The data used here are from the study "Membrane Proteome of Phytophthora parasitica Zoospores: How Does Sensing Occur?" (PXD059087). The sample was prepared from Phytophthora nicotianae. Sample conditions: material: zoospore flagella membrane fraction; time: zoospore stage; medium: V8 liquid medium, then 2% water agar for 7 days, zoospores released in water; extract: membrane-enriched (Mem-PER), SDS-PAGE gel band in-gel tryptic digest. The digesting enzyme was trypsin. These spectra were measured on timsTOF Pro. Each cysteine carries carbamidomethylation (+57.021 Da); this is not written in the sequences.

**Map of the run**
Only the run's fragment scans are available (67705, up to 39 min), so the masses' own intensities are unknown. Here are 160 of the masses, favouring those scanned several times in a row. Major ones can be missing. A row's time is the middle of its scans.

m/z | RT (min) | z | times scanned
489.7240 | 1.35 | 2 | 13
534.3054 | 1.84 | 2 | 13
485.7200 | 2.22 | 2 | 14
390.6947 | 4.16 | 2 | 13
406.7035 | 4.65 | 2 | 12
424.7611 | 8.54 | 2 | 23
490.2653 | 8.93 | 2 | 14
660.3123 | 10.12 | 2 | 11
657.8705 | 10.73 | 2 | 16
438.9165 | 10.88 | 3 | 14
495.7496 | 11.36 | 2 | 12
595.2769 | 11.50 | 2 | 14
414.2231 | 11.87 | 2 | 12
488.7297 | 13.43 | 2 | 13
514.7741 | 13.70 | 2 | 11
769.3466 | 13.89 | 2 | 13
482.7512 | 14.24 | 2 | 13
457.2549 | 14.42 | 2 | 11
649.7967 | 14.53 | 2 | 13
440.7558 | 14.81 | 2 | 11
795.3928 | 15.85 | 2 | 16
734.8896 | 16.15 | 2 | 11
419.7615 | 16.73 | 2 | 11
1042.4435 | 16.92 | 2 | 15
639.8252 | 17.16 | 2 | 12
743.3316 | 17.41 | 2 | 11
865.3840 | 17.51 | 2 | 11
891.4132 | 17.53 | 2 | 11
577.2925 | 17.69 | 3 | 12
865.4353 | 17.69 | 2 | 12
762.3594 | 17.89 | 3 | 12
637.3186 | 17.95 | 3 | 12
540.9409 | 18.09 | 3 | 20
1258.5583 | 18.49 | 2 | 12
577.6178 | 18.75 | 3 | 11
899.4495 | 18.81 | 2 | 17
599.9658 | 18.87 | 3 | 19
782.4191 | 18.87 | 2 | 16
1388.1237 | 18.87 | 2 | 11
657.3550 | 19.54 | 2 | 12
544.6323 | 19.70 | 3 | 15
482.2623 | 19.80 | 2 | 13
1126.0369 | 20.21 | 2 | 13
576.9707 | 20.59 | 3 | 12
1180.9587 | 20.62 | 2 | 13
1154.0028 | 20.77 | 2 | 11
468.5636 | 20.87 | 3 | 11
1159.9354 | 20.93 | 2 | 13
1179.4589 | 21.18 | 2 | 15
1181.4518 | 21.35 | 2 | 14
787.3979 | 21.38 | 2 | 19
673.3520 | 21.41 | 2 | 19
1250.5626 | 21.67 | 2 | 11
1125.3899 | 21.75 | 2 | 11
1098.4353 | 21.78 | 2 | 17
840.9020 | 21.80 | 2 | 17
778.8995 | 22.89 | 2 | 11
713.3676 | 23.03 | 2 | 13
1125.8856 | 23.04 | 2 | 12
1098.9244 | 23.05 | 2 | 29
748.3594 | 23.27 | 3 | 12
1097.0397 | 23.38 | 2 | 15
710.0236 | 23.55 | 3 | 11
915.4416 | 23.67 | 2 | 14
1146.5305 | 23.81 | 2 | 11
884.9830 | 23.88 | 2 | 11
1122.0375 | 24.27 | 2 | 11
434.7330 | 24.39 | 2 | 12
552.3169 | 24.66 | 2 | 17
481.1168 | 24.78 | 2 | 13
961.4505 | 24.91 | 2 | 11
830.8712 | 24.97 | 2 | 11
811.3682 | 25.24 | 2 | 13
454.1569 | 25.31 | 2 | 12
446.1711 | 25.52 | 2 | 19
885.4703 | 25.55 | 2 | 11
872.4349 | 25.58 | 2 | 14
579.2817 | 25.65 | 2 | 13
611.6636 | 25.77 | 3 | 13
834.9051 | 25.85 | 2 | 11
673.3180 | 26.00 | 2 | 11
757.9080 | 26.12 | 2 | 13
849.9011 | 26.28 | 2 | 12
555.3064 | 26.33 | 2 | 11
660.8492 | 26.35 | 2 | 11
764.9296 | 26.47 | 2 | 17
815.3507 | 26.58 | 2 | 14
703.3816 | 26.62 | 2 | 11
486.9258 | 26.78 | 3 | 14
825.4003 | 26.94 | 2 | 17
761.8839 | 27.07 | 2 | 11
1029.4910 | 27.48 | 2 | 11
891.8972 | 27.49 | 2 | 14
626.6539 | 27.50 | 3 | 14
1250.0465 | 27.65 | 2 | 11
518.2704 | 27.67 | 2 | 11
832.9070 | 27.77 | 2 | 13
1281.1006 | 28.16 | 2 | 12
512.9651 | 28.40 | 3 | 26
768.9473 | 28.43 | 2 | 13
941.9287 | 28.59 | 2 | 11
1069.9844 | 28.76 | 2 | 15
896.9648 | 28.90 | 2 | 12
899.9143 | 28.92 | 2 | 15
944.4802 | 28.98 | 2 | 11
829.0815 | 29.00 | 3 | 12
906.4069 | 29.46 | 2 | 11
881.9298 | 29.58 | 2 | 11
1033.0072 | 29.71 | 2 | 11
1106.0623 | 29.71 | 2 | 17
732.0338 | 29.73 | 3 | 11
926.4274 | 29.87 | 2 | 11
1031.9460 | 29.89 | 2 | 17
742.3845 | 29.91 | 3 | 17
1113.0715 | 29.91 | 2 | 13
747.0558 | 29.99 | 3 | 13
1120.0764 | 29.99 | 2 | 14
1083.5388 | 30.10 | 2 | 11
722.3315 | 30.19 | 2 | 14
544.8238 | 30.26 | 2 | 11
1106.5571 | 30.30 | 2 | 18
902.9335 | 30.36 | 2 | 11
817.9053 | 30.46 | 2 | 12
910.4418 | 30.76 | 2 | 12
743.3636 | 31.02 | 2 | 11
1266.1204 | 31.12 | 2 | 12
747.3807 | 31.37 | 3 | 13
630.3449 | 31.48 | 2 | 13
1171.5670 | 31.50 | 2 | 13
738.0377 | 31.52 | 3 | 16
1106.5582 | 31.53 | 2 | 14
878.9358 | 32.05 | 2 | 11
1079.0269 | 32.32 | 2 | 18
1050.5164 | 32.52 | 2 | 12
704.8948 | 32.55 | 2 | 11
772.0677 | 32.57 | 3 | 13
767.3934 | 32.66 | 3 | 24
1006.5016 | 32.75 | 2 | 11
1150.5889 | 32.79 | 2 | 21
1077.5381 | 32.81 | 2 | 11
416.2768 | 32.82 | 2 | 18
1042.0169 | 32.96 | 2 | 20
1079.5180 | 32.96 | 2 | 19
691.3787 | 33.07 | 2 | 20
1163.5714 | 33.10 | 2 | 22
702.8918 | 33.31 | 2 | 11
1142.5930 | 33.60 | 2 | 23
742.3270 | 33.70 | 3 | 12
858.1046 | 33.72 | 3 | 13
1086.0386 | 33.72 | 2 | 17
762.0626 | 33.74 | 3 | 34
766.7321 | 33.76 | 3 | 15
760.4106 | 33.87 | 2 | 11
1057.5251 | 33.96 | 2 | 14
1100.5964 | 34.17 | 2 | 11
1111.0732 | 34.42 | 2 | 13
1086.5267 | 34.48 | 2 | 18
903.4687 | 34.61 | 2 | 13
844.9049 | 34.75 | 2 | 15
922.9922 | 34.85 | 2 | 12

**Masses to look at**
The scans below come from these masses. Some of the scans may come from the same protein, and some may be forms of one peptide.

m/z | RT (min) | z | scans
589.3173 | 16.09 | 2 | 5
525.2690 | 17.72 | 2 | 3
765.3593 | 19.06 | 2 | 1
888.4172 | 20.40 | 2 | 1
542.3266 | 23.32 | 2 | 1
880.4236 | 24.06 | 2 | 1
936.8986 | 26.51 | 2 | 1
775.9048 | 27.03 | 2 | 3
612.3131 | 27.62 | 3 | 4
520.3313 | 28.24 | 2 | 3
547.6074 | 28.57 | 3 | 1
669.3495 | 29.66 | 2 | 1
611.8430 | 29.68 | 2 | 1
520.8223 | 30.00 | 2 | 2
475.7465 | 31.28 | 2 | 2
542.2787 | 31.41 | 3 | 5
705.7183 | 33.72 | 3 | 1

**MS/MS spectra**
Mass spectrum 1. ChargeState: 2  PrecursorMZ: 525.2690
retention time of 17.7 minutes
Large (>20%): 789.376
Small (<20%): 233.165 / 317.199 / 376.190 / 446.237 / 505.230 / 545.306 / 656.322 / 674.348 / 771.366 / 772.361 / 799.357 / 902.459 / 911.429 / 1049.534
Top hit: FIDEVEAAR (prob. 0.99)
From: Acyl-coenzyme A dehydrogenase (AM587_10004168, A0A0W8B6R2)
Identified fragments: 789.376 (y7); 674.348 (y6); 902.459 (y8); 545.306 (y5); 446.237 (y4); 233.165 (a2); 1049.534 (p); 376.190 (b3); 505.230 (b4); 771.366 (y7-H2O)

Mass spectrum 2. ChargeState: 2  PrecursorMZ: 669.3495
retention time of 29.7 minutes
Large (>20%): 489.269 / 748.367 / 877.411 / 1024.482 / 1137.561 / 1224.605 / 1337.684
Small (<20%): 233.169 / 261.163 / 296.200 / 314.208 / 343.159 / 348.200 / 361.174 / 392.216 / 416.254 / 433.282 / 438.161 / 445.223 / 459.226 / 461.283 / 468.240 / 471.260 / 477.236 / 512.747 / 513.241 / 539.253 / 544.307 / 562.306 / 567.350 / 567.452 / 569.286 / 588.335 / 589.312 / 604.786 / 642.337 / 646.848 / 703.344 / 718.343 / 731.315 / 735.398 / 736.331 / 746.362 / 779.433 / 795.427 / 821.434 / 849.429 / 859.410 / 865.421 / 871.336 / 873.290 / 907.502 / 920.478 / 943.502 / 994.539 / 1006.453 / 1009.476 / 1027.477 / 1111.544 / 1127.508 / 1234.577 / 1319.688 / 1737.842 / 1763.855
Top hit: LSLFECVPSSAK (prob. 0.99)
From: TKL protein kinase (L917_08556, W2L709)
Identified fragments: 877.411 (y8); 1024.482 (y9); 489.269 (y5); 748.367 (y7); 1337.684 (p); 1137.561 (y10); 1224.605 (y11); 588.335 (y6); 477.236 (SLFE internal); 296.200 (b3-H2O); 859.410 (y8-H2O); 314.208 (b3); 433.282 (a4); 461.283 (b4); 1006.453 (y9-H2O); 261.163 (LF internal); 849.429 (b7); 392.216 (y4); 512.747 (y9^2); 569.286 (y10^2); 471.260 (y5-H2O)

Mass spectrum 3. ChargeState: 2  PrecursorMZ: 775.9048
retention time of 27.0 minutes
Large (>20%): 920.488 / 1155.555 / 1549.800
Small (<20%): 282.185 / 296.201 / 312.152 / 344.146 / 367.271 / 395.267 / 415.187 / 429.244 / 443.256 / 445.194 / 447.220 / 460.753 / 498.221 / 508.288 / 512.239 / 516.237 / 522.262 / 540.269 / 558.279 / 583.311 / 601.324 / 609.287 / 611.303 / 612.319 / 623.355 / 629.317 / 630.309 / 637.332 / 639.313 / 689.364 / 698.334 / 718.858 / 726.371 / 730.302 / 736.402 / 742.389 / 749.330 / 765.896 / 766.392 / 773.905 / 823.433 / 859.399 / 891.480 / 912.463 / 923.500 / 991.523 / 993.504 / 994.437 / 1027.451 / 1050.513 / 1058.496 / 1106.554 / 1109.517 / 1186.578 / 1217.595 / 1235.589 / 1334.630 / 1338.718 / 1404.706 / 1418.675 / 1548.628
Top hit: not identified
Several fragments fit a peptide of similar m/z: LTVEDAPSVEYVAR (2+), giving 508.288 (y4); 558.279 (b5); 629.317 (b6); 637.332 (y5); 726.371 (b7); 736.402 (y6); 823.433 (y7); 912.463 (b9); 920.488 (y8); 991.523 (y9); 1106.554 (y10); 1235.589 (y11)

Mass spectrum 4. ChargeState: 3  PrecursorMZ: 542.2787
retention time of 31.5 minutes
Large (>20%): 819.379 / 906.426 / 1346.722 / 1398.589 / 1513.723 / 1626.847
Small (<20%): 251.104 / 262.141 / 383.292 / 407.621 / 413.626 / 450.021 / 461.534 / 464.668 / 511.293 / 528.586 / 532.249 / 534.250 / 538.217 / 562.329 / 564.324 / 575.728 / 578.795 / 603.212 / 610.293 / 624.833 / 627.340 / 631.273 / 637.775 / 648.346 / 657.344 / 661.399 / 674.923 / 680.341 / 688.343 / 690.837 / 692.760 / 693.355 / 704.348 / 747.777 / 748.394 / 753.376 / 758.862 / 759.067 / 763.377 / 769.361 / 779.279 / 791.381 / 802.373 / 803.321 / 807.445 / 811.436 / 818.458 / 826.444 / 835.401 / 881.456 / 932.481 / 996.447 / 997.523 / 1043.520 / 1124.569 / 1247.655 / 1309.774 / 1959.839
Top hit: DYVRPGMIGNIFDK (prob. 0.90)
From: Acyl-coenzyme A dehydrogenase (AM587_10004168, A0A0W8B6R2)
Identified fragments: 1346.722 (y12); 819.379 (b7); 693.355 (y6); 1247.655 (y11); 688.343 (b6); 262.141 (y2); 251.104 (a2); 791.381 (a7)

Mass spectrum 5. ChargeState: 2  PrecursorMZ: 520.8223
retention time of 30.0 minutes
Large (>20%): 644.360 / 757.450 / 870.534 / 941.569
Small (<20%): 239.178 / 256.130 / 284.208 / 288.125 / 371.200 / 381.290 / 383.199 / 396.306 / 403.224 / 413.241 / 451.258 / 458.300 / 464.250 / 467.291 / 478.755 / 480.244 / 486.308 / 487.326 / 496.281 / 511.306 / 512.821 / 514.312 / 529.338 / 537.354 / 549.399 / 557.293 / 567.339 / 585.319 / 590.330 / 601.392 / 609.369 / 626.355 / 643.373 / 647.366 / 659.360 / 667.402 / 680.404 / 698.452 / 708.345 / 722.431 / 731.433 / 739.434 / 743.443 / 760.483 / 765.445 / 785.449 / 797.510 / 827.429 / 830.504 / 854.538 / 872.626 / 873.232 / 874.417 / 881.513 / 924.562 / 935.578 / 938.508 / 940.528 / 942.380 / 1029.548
Top hit: VALLN[Deamidated]ATLPK (prob. 0.99)
From: Acyl-coenzyme A dehydrogenase (AM587_10004168, A0A0W8B6R2)
Identified fragments: 870.534 (y8); 757.450 (y7); 644.360 (y6); 941.569 (y9); 458.300 (y4); 413.241 (ALLN[Deamidated] internal); 739.434 (y7-H2O); 626.355 (y6-H2O); 529.338 (y5)

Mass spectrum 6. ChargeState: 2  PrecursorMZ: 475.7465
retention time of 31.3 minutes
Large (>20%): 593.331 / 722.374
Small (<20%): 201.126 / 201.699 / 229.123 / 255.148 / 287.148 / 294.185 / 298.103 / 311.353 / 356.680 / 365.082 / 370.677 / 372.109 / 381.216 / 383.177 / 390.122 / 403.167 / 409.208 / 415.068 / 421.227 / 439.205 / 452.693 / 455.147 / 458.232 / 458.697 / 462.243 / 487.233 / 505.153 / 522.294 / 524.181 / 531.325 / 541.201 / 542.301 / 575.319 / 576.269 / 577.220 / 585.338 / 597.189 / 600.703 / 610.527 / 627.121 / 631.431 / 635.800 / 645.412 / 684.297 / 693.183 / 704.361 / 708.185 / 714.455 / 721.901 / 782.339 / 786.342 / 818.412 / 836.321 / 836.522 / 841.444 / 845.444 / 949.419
Top hit: unknown

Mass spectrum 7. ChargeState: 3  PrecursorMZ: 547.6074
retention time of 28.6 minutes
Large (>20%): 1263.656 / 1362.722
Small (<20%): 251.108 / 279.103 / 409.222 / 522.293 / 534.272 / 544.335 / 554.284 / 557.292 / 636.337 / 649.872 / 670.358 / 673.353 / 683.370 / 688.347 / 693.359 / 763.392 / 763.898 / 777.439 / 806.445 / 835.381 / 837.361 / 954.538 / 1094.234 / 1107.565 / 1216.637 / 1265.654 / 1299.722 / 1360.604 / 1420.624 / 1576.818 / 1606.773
Against scan 4, this peptide measures about 15.99 Da heavier. Recurring here: that scan's b6 and y6. Moved by the same mass: that scan's b7 to 835.381, y11 to 1263.656, y12 to 1362.722.
Top hit: DYVRPGM[Oxidation]IGNIFDK (prob. 0.99)
From: Acyl-coenzyme A dehydrogenase (AM587_10004168, A0A0W8B6R2)
Identified fragments: 1362.722 (y12); 1263.656 (y11); 693.359 (y6); 835.381 (b7); 251.108 (a2); 806.445 (y7); 636.337 (y5); 522.293 (y4); 554.284 (y10^2); 688.347 (b6); 1107.565 (y10); 763.392 (y13^2); 534.272 (b4); 673.353 (y12-NH3^2); 279.103 (b2)

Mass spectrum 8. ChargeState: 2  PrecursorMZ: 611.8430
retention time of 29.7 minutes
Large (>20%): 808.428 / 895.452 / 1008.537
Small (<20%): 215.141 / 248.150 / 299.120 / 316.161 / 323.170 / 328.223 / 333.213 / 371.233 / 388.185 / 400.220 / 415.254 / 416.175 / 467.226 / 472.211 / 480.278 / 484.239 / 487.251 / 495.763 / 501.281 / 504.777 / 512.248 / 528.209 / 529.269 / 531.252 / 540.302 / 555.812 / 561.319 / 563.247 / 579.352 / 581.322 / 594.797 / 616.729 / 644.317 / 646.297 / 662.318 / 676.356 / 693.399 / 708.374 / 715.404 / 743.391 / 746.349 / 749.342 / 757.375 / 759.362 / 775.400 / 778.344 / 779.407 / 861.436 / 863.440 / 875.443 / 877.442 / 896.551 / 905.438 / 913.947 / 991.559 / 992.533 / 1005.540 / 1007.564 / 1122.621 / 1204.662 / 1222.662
Top hit: TLLSDNVFVSK (prob. 0.99)
From: Acyl-coenzyme A dehydrogenase (AM587_10004168, A0A0W8B6R2)
Identified fragments: 1008.537 (y9); 895.452 (y8); 808.428 (y7); 1222.662 (p); 693.399 (y6); 480.278 (y4); 504.777 (y9^2); 579.352 (y5); 416.175 (SDNV internal); 415.254 (b4); 215.141 (b2); 333.213 (y3); 877.442 (y8-H2O); 676.356 (y6-NH3); 495.763 (y9-H2O^2); 561.319 (y10^2); 644.317 (b6); 328.223 (b3); 743.391 (b7); 715.404 (a7)

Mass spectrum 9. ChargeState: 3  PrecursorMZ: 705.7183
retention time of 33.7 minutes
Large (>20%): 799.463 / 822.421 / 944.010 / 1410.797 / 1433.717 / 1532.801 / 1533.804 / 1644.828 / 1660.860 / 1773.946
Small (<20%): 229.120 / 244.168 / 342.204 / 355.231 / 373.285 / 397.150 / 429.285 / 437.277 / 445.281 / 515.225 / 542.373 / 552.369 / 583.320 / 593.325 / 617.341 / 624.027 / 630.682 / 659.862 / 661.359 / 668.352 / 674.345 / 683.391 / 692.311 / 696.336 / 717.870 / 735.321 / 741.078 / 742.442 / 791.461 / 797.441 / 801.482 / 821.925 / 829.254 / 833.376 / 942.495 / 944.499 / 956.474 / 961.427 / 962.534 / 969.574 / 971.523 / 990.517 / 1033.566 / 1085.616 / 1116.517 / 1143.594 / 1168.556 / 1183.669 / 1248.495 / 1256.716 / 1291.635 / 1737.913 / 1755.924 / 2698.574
Top hit: EVIIQVDSFDGLGAEIGKPK (prob. 0.99)
From: Acyl-coenzyme A dehydrogenase (AM587_10004168, A0A0W8B6R2)
Identified fragments: 1660.860 (y16); 1773.946 (y17); 1433.717 (y14); 822.421 (y16-NH3^2); 1533.804 (y15+i); 944.010 (y18^2); 1532.801 (y15); 799.463 (y8); 969.574 (y10); 342.204 (b3); 429.285 (y4); 1755.924 (y17-H2O); 659.862 (y13^2); 797.441 (b7); 437.277 (b4-H2O); 821.925 (y16-H2O^2); 244.168 (y2); 742.442 (y7); 355.231 (y3-NH3); 542.373 (y5); 229.120 (b2)

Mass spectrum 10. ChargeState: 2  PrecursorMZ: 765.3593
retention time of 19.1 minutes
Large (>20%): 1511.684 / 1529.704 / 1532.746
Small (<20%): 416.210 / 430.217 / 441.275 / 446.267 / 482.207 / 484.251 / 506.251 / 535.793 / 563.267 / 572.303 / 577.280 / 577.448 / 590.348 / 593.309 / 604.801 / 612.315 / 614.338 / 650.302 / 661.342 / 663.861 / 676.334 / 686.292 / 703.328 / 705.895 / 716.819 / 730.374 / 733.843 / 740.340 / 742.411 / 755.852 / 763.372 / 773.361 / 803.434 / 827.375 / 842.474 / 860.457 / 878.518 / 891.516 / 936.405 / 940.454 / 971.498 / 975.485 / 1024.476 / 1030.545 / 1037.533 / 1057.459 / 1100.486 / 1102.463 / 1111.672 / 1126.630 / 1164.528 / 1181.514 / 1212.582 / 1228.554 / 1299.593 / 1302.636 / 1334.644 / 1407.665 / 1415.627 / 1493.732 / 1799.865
Top hit: MVAQCLSYAPM[Oxidation]SR (prob. 0.95)
From: TKL protein kinase (L917_08556, W2L709)
Identified fragments: 1529.704 (p); 827.375 (y7); 940.454 (y8); 506.251 (y4); 577.280 (y5); 740.340 (y6); 1100.486 (y9); 1024.476 (b9); 703.328 (b6); 650.302 (y11^2); 1299.593 (y11); 1228.554 (y10); 430.217 (b4); 936.405 (b8-NH3); 686.292 (b6-NH3)

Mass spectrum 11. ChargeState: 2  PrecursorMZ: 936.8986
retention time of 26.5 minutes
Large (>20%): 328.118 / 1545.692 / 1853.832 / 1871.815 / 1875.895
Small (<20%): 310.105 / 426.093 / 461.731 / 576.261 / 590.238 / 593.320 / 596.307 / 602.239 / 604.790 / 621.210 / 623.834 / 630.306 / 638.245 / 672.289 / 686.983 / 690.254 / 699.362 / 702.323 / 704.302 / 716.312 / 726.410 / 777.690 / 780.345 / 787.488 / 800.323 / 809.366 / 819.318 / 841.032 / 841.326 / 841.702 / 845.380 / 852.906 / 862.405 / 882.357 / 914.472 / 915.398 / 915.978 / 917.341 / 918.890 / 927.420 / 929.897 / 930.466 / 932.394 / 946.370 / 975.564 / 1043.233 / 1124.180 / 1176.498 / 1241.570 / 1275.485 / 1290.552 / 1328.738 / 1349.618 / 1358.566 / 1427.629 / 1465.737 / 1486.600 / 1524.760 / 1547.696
Top hit: unidentified

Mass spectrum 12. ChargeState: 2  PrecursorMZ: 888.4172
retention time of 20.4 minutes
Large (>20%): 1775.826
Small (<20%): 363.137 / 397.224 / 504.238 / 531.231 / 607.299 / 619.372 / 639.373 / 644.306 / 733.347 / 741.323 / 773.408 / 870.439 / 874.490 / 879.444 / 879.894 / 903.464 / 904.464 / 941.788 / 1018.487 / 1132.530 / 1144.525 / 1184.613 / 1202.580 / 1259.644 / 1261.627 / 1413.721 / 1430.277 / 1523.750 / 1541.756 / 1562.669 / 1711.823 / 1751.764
Top hit: SM[Oxidation]QPALNDGLTQDDVR (prob. 0.99)
From: CASP protein (AM587_10009595, A0A0W8CRY5)
Identified fragments: 1775.826 (p); 1413.721 (y13); 1541.756 (y14); 1523.750 (y14-H2O); 644.306 (b6); 1018.487 (y9); 1132.530 (y10); 733.347 (y6); 879.894 (p-NH3^2); 531.231 (b5); 363.137 (b3); 1144.525 (b11); 741.323 (b7-NH3); 903.464 (y8); 504.238 (y4)

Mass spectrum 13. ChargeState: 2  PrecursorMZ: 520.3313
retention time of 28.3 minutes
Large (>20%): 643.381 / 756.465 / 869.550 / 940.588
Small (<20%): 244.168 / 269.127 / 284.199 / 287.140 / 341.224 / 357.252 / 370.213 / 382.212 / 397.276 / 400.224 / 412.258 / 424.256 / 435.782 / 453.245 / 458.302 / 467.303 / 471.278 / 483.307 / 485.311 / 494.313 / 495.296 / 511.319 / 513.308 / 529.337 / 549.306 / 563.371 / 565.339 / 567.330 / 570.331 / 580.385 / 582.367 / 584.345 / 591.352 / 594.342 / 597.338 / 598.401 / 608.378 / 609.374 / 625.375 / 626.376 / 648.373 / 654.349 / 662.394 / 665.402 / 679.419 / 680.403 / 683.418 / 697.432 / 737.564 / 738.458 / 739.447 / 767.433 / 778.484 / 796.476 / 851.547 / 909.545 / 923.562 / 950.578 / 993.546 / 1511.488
Compared with scan 5, the neutral mass is about 0.98 Da lighter. Recurring here: scan 5's y4 and y5. Moved by the same mass: that scan's y6 to 643.381, y7 to 756.465, y8 to 869.550, y9 to 940.588.
Top hit: VALLNATLPK (prob. 0.99)
From: Acyl-coenzyme A dehydrogenase (AM587_10004168, A0A0W8B6R2)
Identified fragments: 756.465 (y7); 869.550 (y8); 643.381 (y6); 940.588 (y9); 529.337 (y5); 284.199 (b3); 244.168 (y2); 458.302 (y4); 400.224 (LNAT internal); 357.252 (y3); 665.402 (b7-H2O); 851.547 (y8-H2O); 738.458 (y7-H2O); 778.484 (b8-H2O); 565.339 (b6-NH3); 412.258 (ALLN internal); 582.367 (b6); 739.447 (y7-NH3); 625.375 (y6-H2O); 923.562 (y9-NH3); 683.418 (b7)

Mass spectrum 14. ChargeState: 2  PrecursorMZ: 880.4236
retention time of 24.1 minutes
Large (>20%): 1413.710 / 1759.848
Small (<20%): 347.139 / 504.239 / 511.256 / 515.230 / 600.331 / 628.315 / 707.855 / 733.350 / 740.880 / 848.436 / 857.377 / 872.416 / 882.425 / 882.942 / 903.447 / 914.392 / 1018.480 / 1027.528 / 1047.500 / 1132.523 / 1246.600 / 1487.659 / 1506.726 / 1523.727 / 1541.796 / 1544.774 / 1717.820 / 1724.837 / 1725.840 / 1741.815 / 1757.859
Compared with scan 12, the neutral mass is about 15.99 Da lighter. Shared peaks include that scan's y4, y6, y8, y9, y10 and y13. Shifted by that mass: that scan's b6 to 628.315.
Top hit: SMQPALNDGLTQDDVR (prob. 0.99)
From: CASP protein (AM587_10009595, A0A0W8CRY5)
Identified fragments: 1413.710 (y13); 1132.523 (y10); 733.350 (y6); 1523.727 (y14-H2O); 1018.480 (y9); 628.315 (b6); 903.447 (y8); 504.239 (y4); 857.377 (b8); 347.139 (b3); 515.230 (b5); 914.392 (b9)

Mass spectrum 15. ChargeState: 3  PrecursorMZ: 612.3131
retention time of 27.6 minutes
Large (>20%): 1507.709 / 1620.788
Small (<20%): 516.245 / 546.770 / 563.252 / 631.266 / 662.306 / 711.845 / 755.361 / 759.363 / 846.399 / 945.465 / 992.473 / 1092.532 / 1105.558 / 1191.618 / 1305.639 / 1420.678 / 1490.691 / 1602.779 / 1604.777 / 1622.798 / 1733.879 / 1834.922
Against scan 8, this peptide measures about 612.25 Da heavier. Shifted by that mass: scan 8's y3 to 945.465 (y8 here), y4 to 1092.532 (y9 here), y5 to 1191.618 (y10 here), y6 to 1305.639 (y11 here), y7 to 1420.678 (y12 here).
Top hit: TLLSDNVFVSKDPEDR (prob. 0.99)
From: Acyl-coenzyme A dehydrogenase (AM587_10004168, A0A0W8B6R2)
Identified fragments: 1620.788 (y14); 1507.709 (y13); 516.245 (y4); 1420.678 (y12); 846.399 (y7); 1092.532 (y9); 1834.922 (p); 945.465 (y8); 1733.879 (y15); 1305.639 (y11); 1602.779 (y14-H2O); 759.363 (y6); 631.266 (y5); 1191.618 (y10); 546.770 (y9^2); 1490.691 (y13-NH3)

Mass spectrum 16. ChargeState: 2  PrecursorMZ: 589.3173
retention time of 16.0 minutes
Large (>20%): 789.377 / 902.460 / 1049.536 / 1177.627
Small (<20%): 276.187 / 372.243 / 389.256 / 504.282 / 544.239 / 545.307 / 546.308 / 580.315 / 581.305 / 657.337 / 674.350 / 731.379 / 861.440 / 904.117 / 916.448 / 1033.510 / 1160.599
Against scan 1, this peptide measures about 128.10 Da heavier. Recurring here: that scan's y5, y6, y7 and y8. Shifted by that mass: that scan's b3 to 504.282 (b4 here).
Top hit: KFIDEVEAAR (prob. 0.99)
From: Acyl-coenzyme A dehydrogenase (AM587_10004168, A0A0W8B6R2)
Identified fragments: 1177.627 (p); 902.460 (y8); 789.377 (y7); 1049.536 (y9); 674.350 (y6); 389.256 (b3); 580.315 (p-H2O^2); 504.282 (b4); 861.440 (b7); 545.307 (y5)

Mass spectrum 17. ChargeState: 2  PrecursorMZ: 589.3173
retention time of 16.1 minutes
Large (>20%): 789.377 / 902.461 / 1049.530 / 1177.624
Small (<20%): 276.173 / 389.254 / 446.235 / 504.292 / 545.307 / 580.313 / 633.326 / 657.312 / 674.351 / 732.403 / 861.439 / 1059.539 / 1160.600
Same precursor as scan 16 and at about the same time. Recurring here: scan 16's b3, b7, y5, y6, y7, y8 and y9.
Top hit: KFIDEVEAAR (prob. 0.99)
From: Acyl-coenzyme A dehydrogenase (AM587_10004168, A0A0W8B6R2)
Identified fragments: 1177.624 (p); 902.461 (y8); 1049.530 (y9); 789.377 (y7); 674.351 (y6); 545.307 (y5); 580.313 (p-H2O^2); 861.439 (b7); 446.235 (y4); 633.326 (b5); 389.254 (b3); 732.403 (b6); 276.173 (b2)

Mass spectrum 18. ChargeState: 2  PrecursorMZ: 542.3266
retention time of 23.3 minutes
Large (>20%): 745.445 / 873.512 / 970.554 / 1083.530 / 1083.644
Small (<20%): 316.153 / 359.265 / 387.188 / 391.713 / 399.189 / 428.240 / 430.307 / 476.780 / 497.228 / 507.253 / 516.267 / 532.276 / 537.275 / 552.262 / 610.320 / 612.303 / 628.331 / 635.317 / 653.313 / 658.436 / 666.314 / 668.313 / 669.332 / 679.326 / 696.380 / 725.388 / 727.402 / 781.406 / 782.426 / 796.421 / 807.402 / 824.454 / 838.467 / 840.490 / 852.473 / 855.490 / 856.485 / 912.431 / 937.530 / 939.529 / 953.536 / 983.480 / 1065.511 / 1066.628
Top hit: LPQSDIALVK (prob. 0.99)
From: TKL protein kinase (L917_08556, W2L709)
Identified fragments: 970.554 (y9); 1083.644 (p); 873.512 (y8); 745.445 (y7); 725.388 (b7); 953.536 (y9-NH3); 856.485 (y8-NH3); 838.467 (b8); 612.303 (PQSDIA internal); 476.780 (y9-H2O^2); 430.307 (y4); 316.153 (SDI internal); 937.530 (b9); 855.490 (y8-H2O); 359.265 (y3); 387.188 (SDIA internal)

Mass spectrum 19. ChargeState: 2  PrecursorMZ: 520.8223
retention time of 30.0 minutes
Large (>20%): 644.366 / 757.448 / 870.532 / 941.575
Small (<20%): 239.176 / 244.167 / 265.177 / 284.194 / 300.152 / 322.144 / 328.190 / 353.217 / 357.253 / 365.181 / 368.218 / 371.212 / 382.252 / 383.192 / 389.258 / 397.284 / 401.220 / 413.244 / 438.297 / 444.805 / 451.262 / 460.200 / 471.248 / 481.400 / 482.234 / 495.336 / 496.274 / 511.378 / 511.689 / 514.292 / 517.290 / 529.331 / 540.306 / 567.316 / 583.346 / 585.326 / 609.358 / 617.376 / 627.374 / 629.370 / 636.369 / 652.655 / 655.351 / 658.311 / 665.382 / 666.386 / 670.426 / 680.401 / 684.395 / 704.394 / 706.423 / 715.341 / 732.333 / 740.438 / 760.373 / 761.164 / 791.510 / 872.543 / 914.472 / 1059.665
The same precursor as scan 5 and at about the same time. Shared peaks include scan 5's y5, y6, y7, y8 and y9.
Top hit: VALLN[Deamidated]ATLPK (prob. 0.99)
From: Acyl-coenzyme A dehydrogenase (AM587_10004168, A0A0W8B6R2)
Identified fragments: 757.448 (y7); 870.532 (y8); 644.366 (y6); 941.575 (y9); 684.395 (b7); 244.167 (y2); 529.331 (y5); 666.386 (b7-H2O); 284.194 (b3); 397.284 (b4); 583.346 (b6); 357.253 (y3); 413.244 (ALLN[Deamidated] internal)

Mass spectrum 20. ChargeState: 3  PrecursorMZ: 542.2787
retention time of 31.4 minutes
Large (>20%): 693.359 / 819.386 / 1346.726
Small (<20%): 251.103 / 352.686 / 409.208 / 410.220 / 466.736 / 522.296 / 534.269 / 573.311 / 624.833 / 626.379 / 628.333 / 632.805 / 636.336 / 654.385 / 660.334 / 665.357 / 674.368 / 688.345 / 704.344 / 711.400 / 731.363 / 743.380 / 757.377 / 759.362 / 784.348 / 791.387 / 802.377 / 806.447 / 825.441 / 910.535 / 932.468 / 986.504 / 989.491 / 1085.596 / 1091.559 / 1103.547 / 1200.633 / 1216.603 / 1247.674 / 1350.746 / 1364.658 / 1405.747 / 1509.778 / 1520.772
The same precursor as scan 4 and at about the same time. The peaks in common include scan 4's b6, b7, y6, y11 and y12.
Top hit: DYVRPGMIGNIFDK (prob. 0.99)
From: Acyl-coenzyme A dehydrogenase (AM587_10004168, A0A0W8B6R2)
Identified fragments: 1346.726 (y12); 693.359 (y6); 819.386 (b7); 1247.674 (y11); 688.345 (b6); 806.447 (y7); 251.103 (a2); 1091.559 (y10); 636.336 (y5); 1509.778 (y13); 665.357 (y12-NH3^2); 409.208 (y3); 522.296 (y4); 791.387 (a7); 534.269 (b4); 932.468 (b8); 466.736 (b8^2); 1103.547 (b10); 989.491 (b9); 1216.603 (b11)

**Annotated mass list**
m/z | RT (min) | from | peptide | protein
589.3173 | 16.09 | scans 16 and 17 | KFIDEVEAAR | Acyl-coenzyme A dehydrogenase (A0A0W8B6R2)
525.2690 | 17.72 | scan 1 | FIDEVEAAR | Acyl-coenzyme A dehydrogenase (A0A0W8B6R2)
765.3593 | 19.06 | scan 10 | MVAQCLSYAPM[Oxidation]SR | TKL protein kinase (W2L709)
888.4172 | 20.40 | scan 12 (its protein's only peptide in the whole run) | SM[Oxidation]QPALNDGLTQDDVR | CASP protein (A0A0W8CRY5) (rests on one peptide)
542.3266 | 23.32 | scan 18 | LPQSDIALVK | TKL protein kinase (W2L709)
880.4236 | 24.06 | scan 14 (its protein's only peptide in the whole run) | SMQPALNDGLTQDDVR | CASP protein (A0A0W8CRY5) (rests on one peptide)
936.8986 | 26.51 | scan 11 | no label | -
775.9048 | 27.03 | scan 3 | no label | -
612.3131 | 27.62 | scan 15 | TLLSDNVFVSKDPEDR | Acyl-coenzyme A dehydrogenase (A0A0W8B6R2)
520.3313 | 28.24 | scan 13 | VALLNATLPK | Acyl-coenzyme A dehydrogenase (A0A0W8B6R2)
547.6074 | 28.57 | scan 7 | DYVRPGM[Oxidation]IGNIFDK | Acyl-coenzyme A dehydrogenase (A0A0W8B6R2)
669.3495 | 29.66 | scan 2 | LSLFECVPSSAK | TKL protein kinase (W2L709)
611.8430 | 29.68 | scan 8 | TLLSDNVFVSK | Acyl-coenzyme A dehydrogenase (A0A0W8B6R2)
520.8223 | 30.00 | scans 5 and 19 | VALLN[Deamidated]ATLPK | Acyl-coenzyme A dehydrogenase (A0A0W8B6R2)
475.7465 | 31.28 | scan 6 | no label | -
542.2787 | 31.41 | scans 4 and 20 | DYVRPGMIGNIFDK | Acyl-coenzyme A dehydrogenase (A0A0W8B6R2)
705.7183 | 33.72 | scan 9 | EVIIQVDSFDGLGAEIGKPK | Acyl-coenzyme A dehydrogenase (A0A0W8B6R2)

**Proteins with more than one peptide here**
- Scans 1, 4, 5, 7, 8, 9, 13, 15, 16, 17, 19 and 20: 7 peptides of Acyl-coenzyme A dehydrogenase (AM587_10004168, A0A0W8B6R2). These scans cover residues 670-695 and 719-762 of its 764 residues.
- Scans 2, 10 and 18: 3 peptides of TKL protein kinase (L917_08556, W2L709). These scans cover residues 359-368, 501-512 and 612-624 of its 646 residues.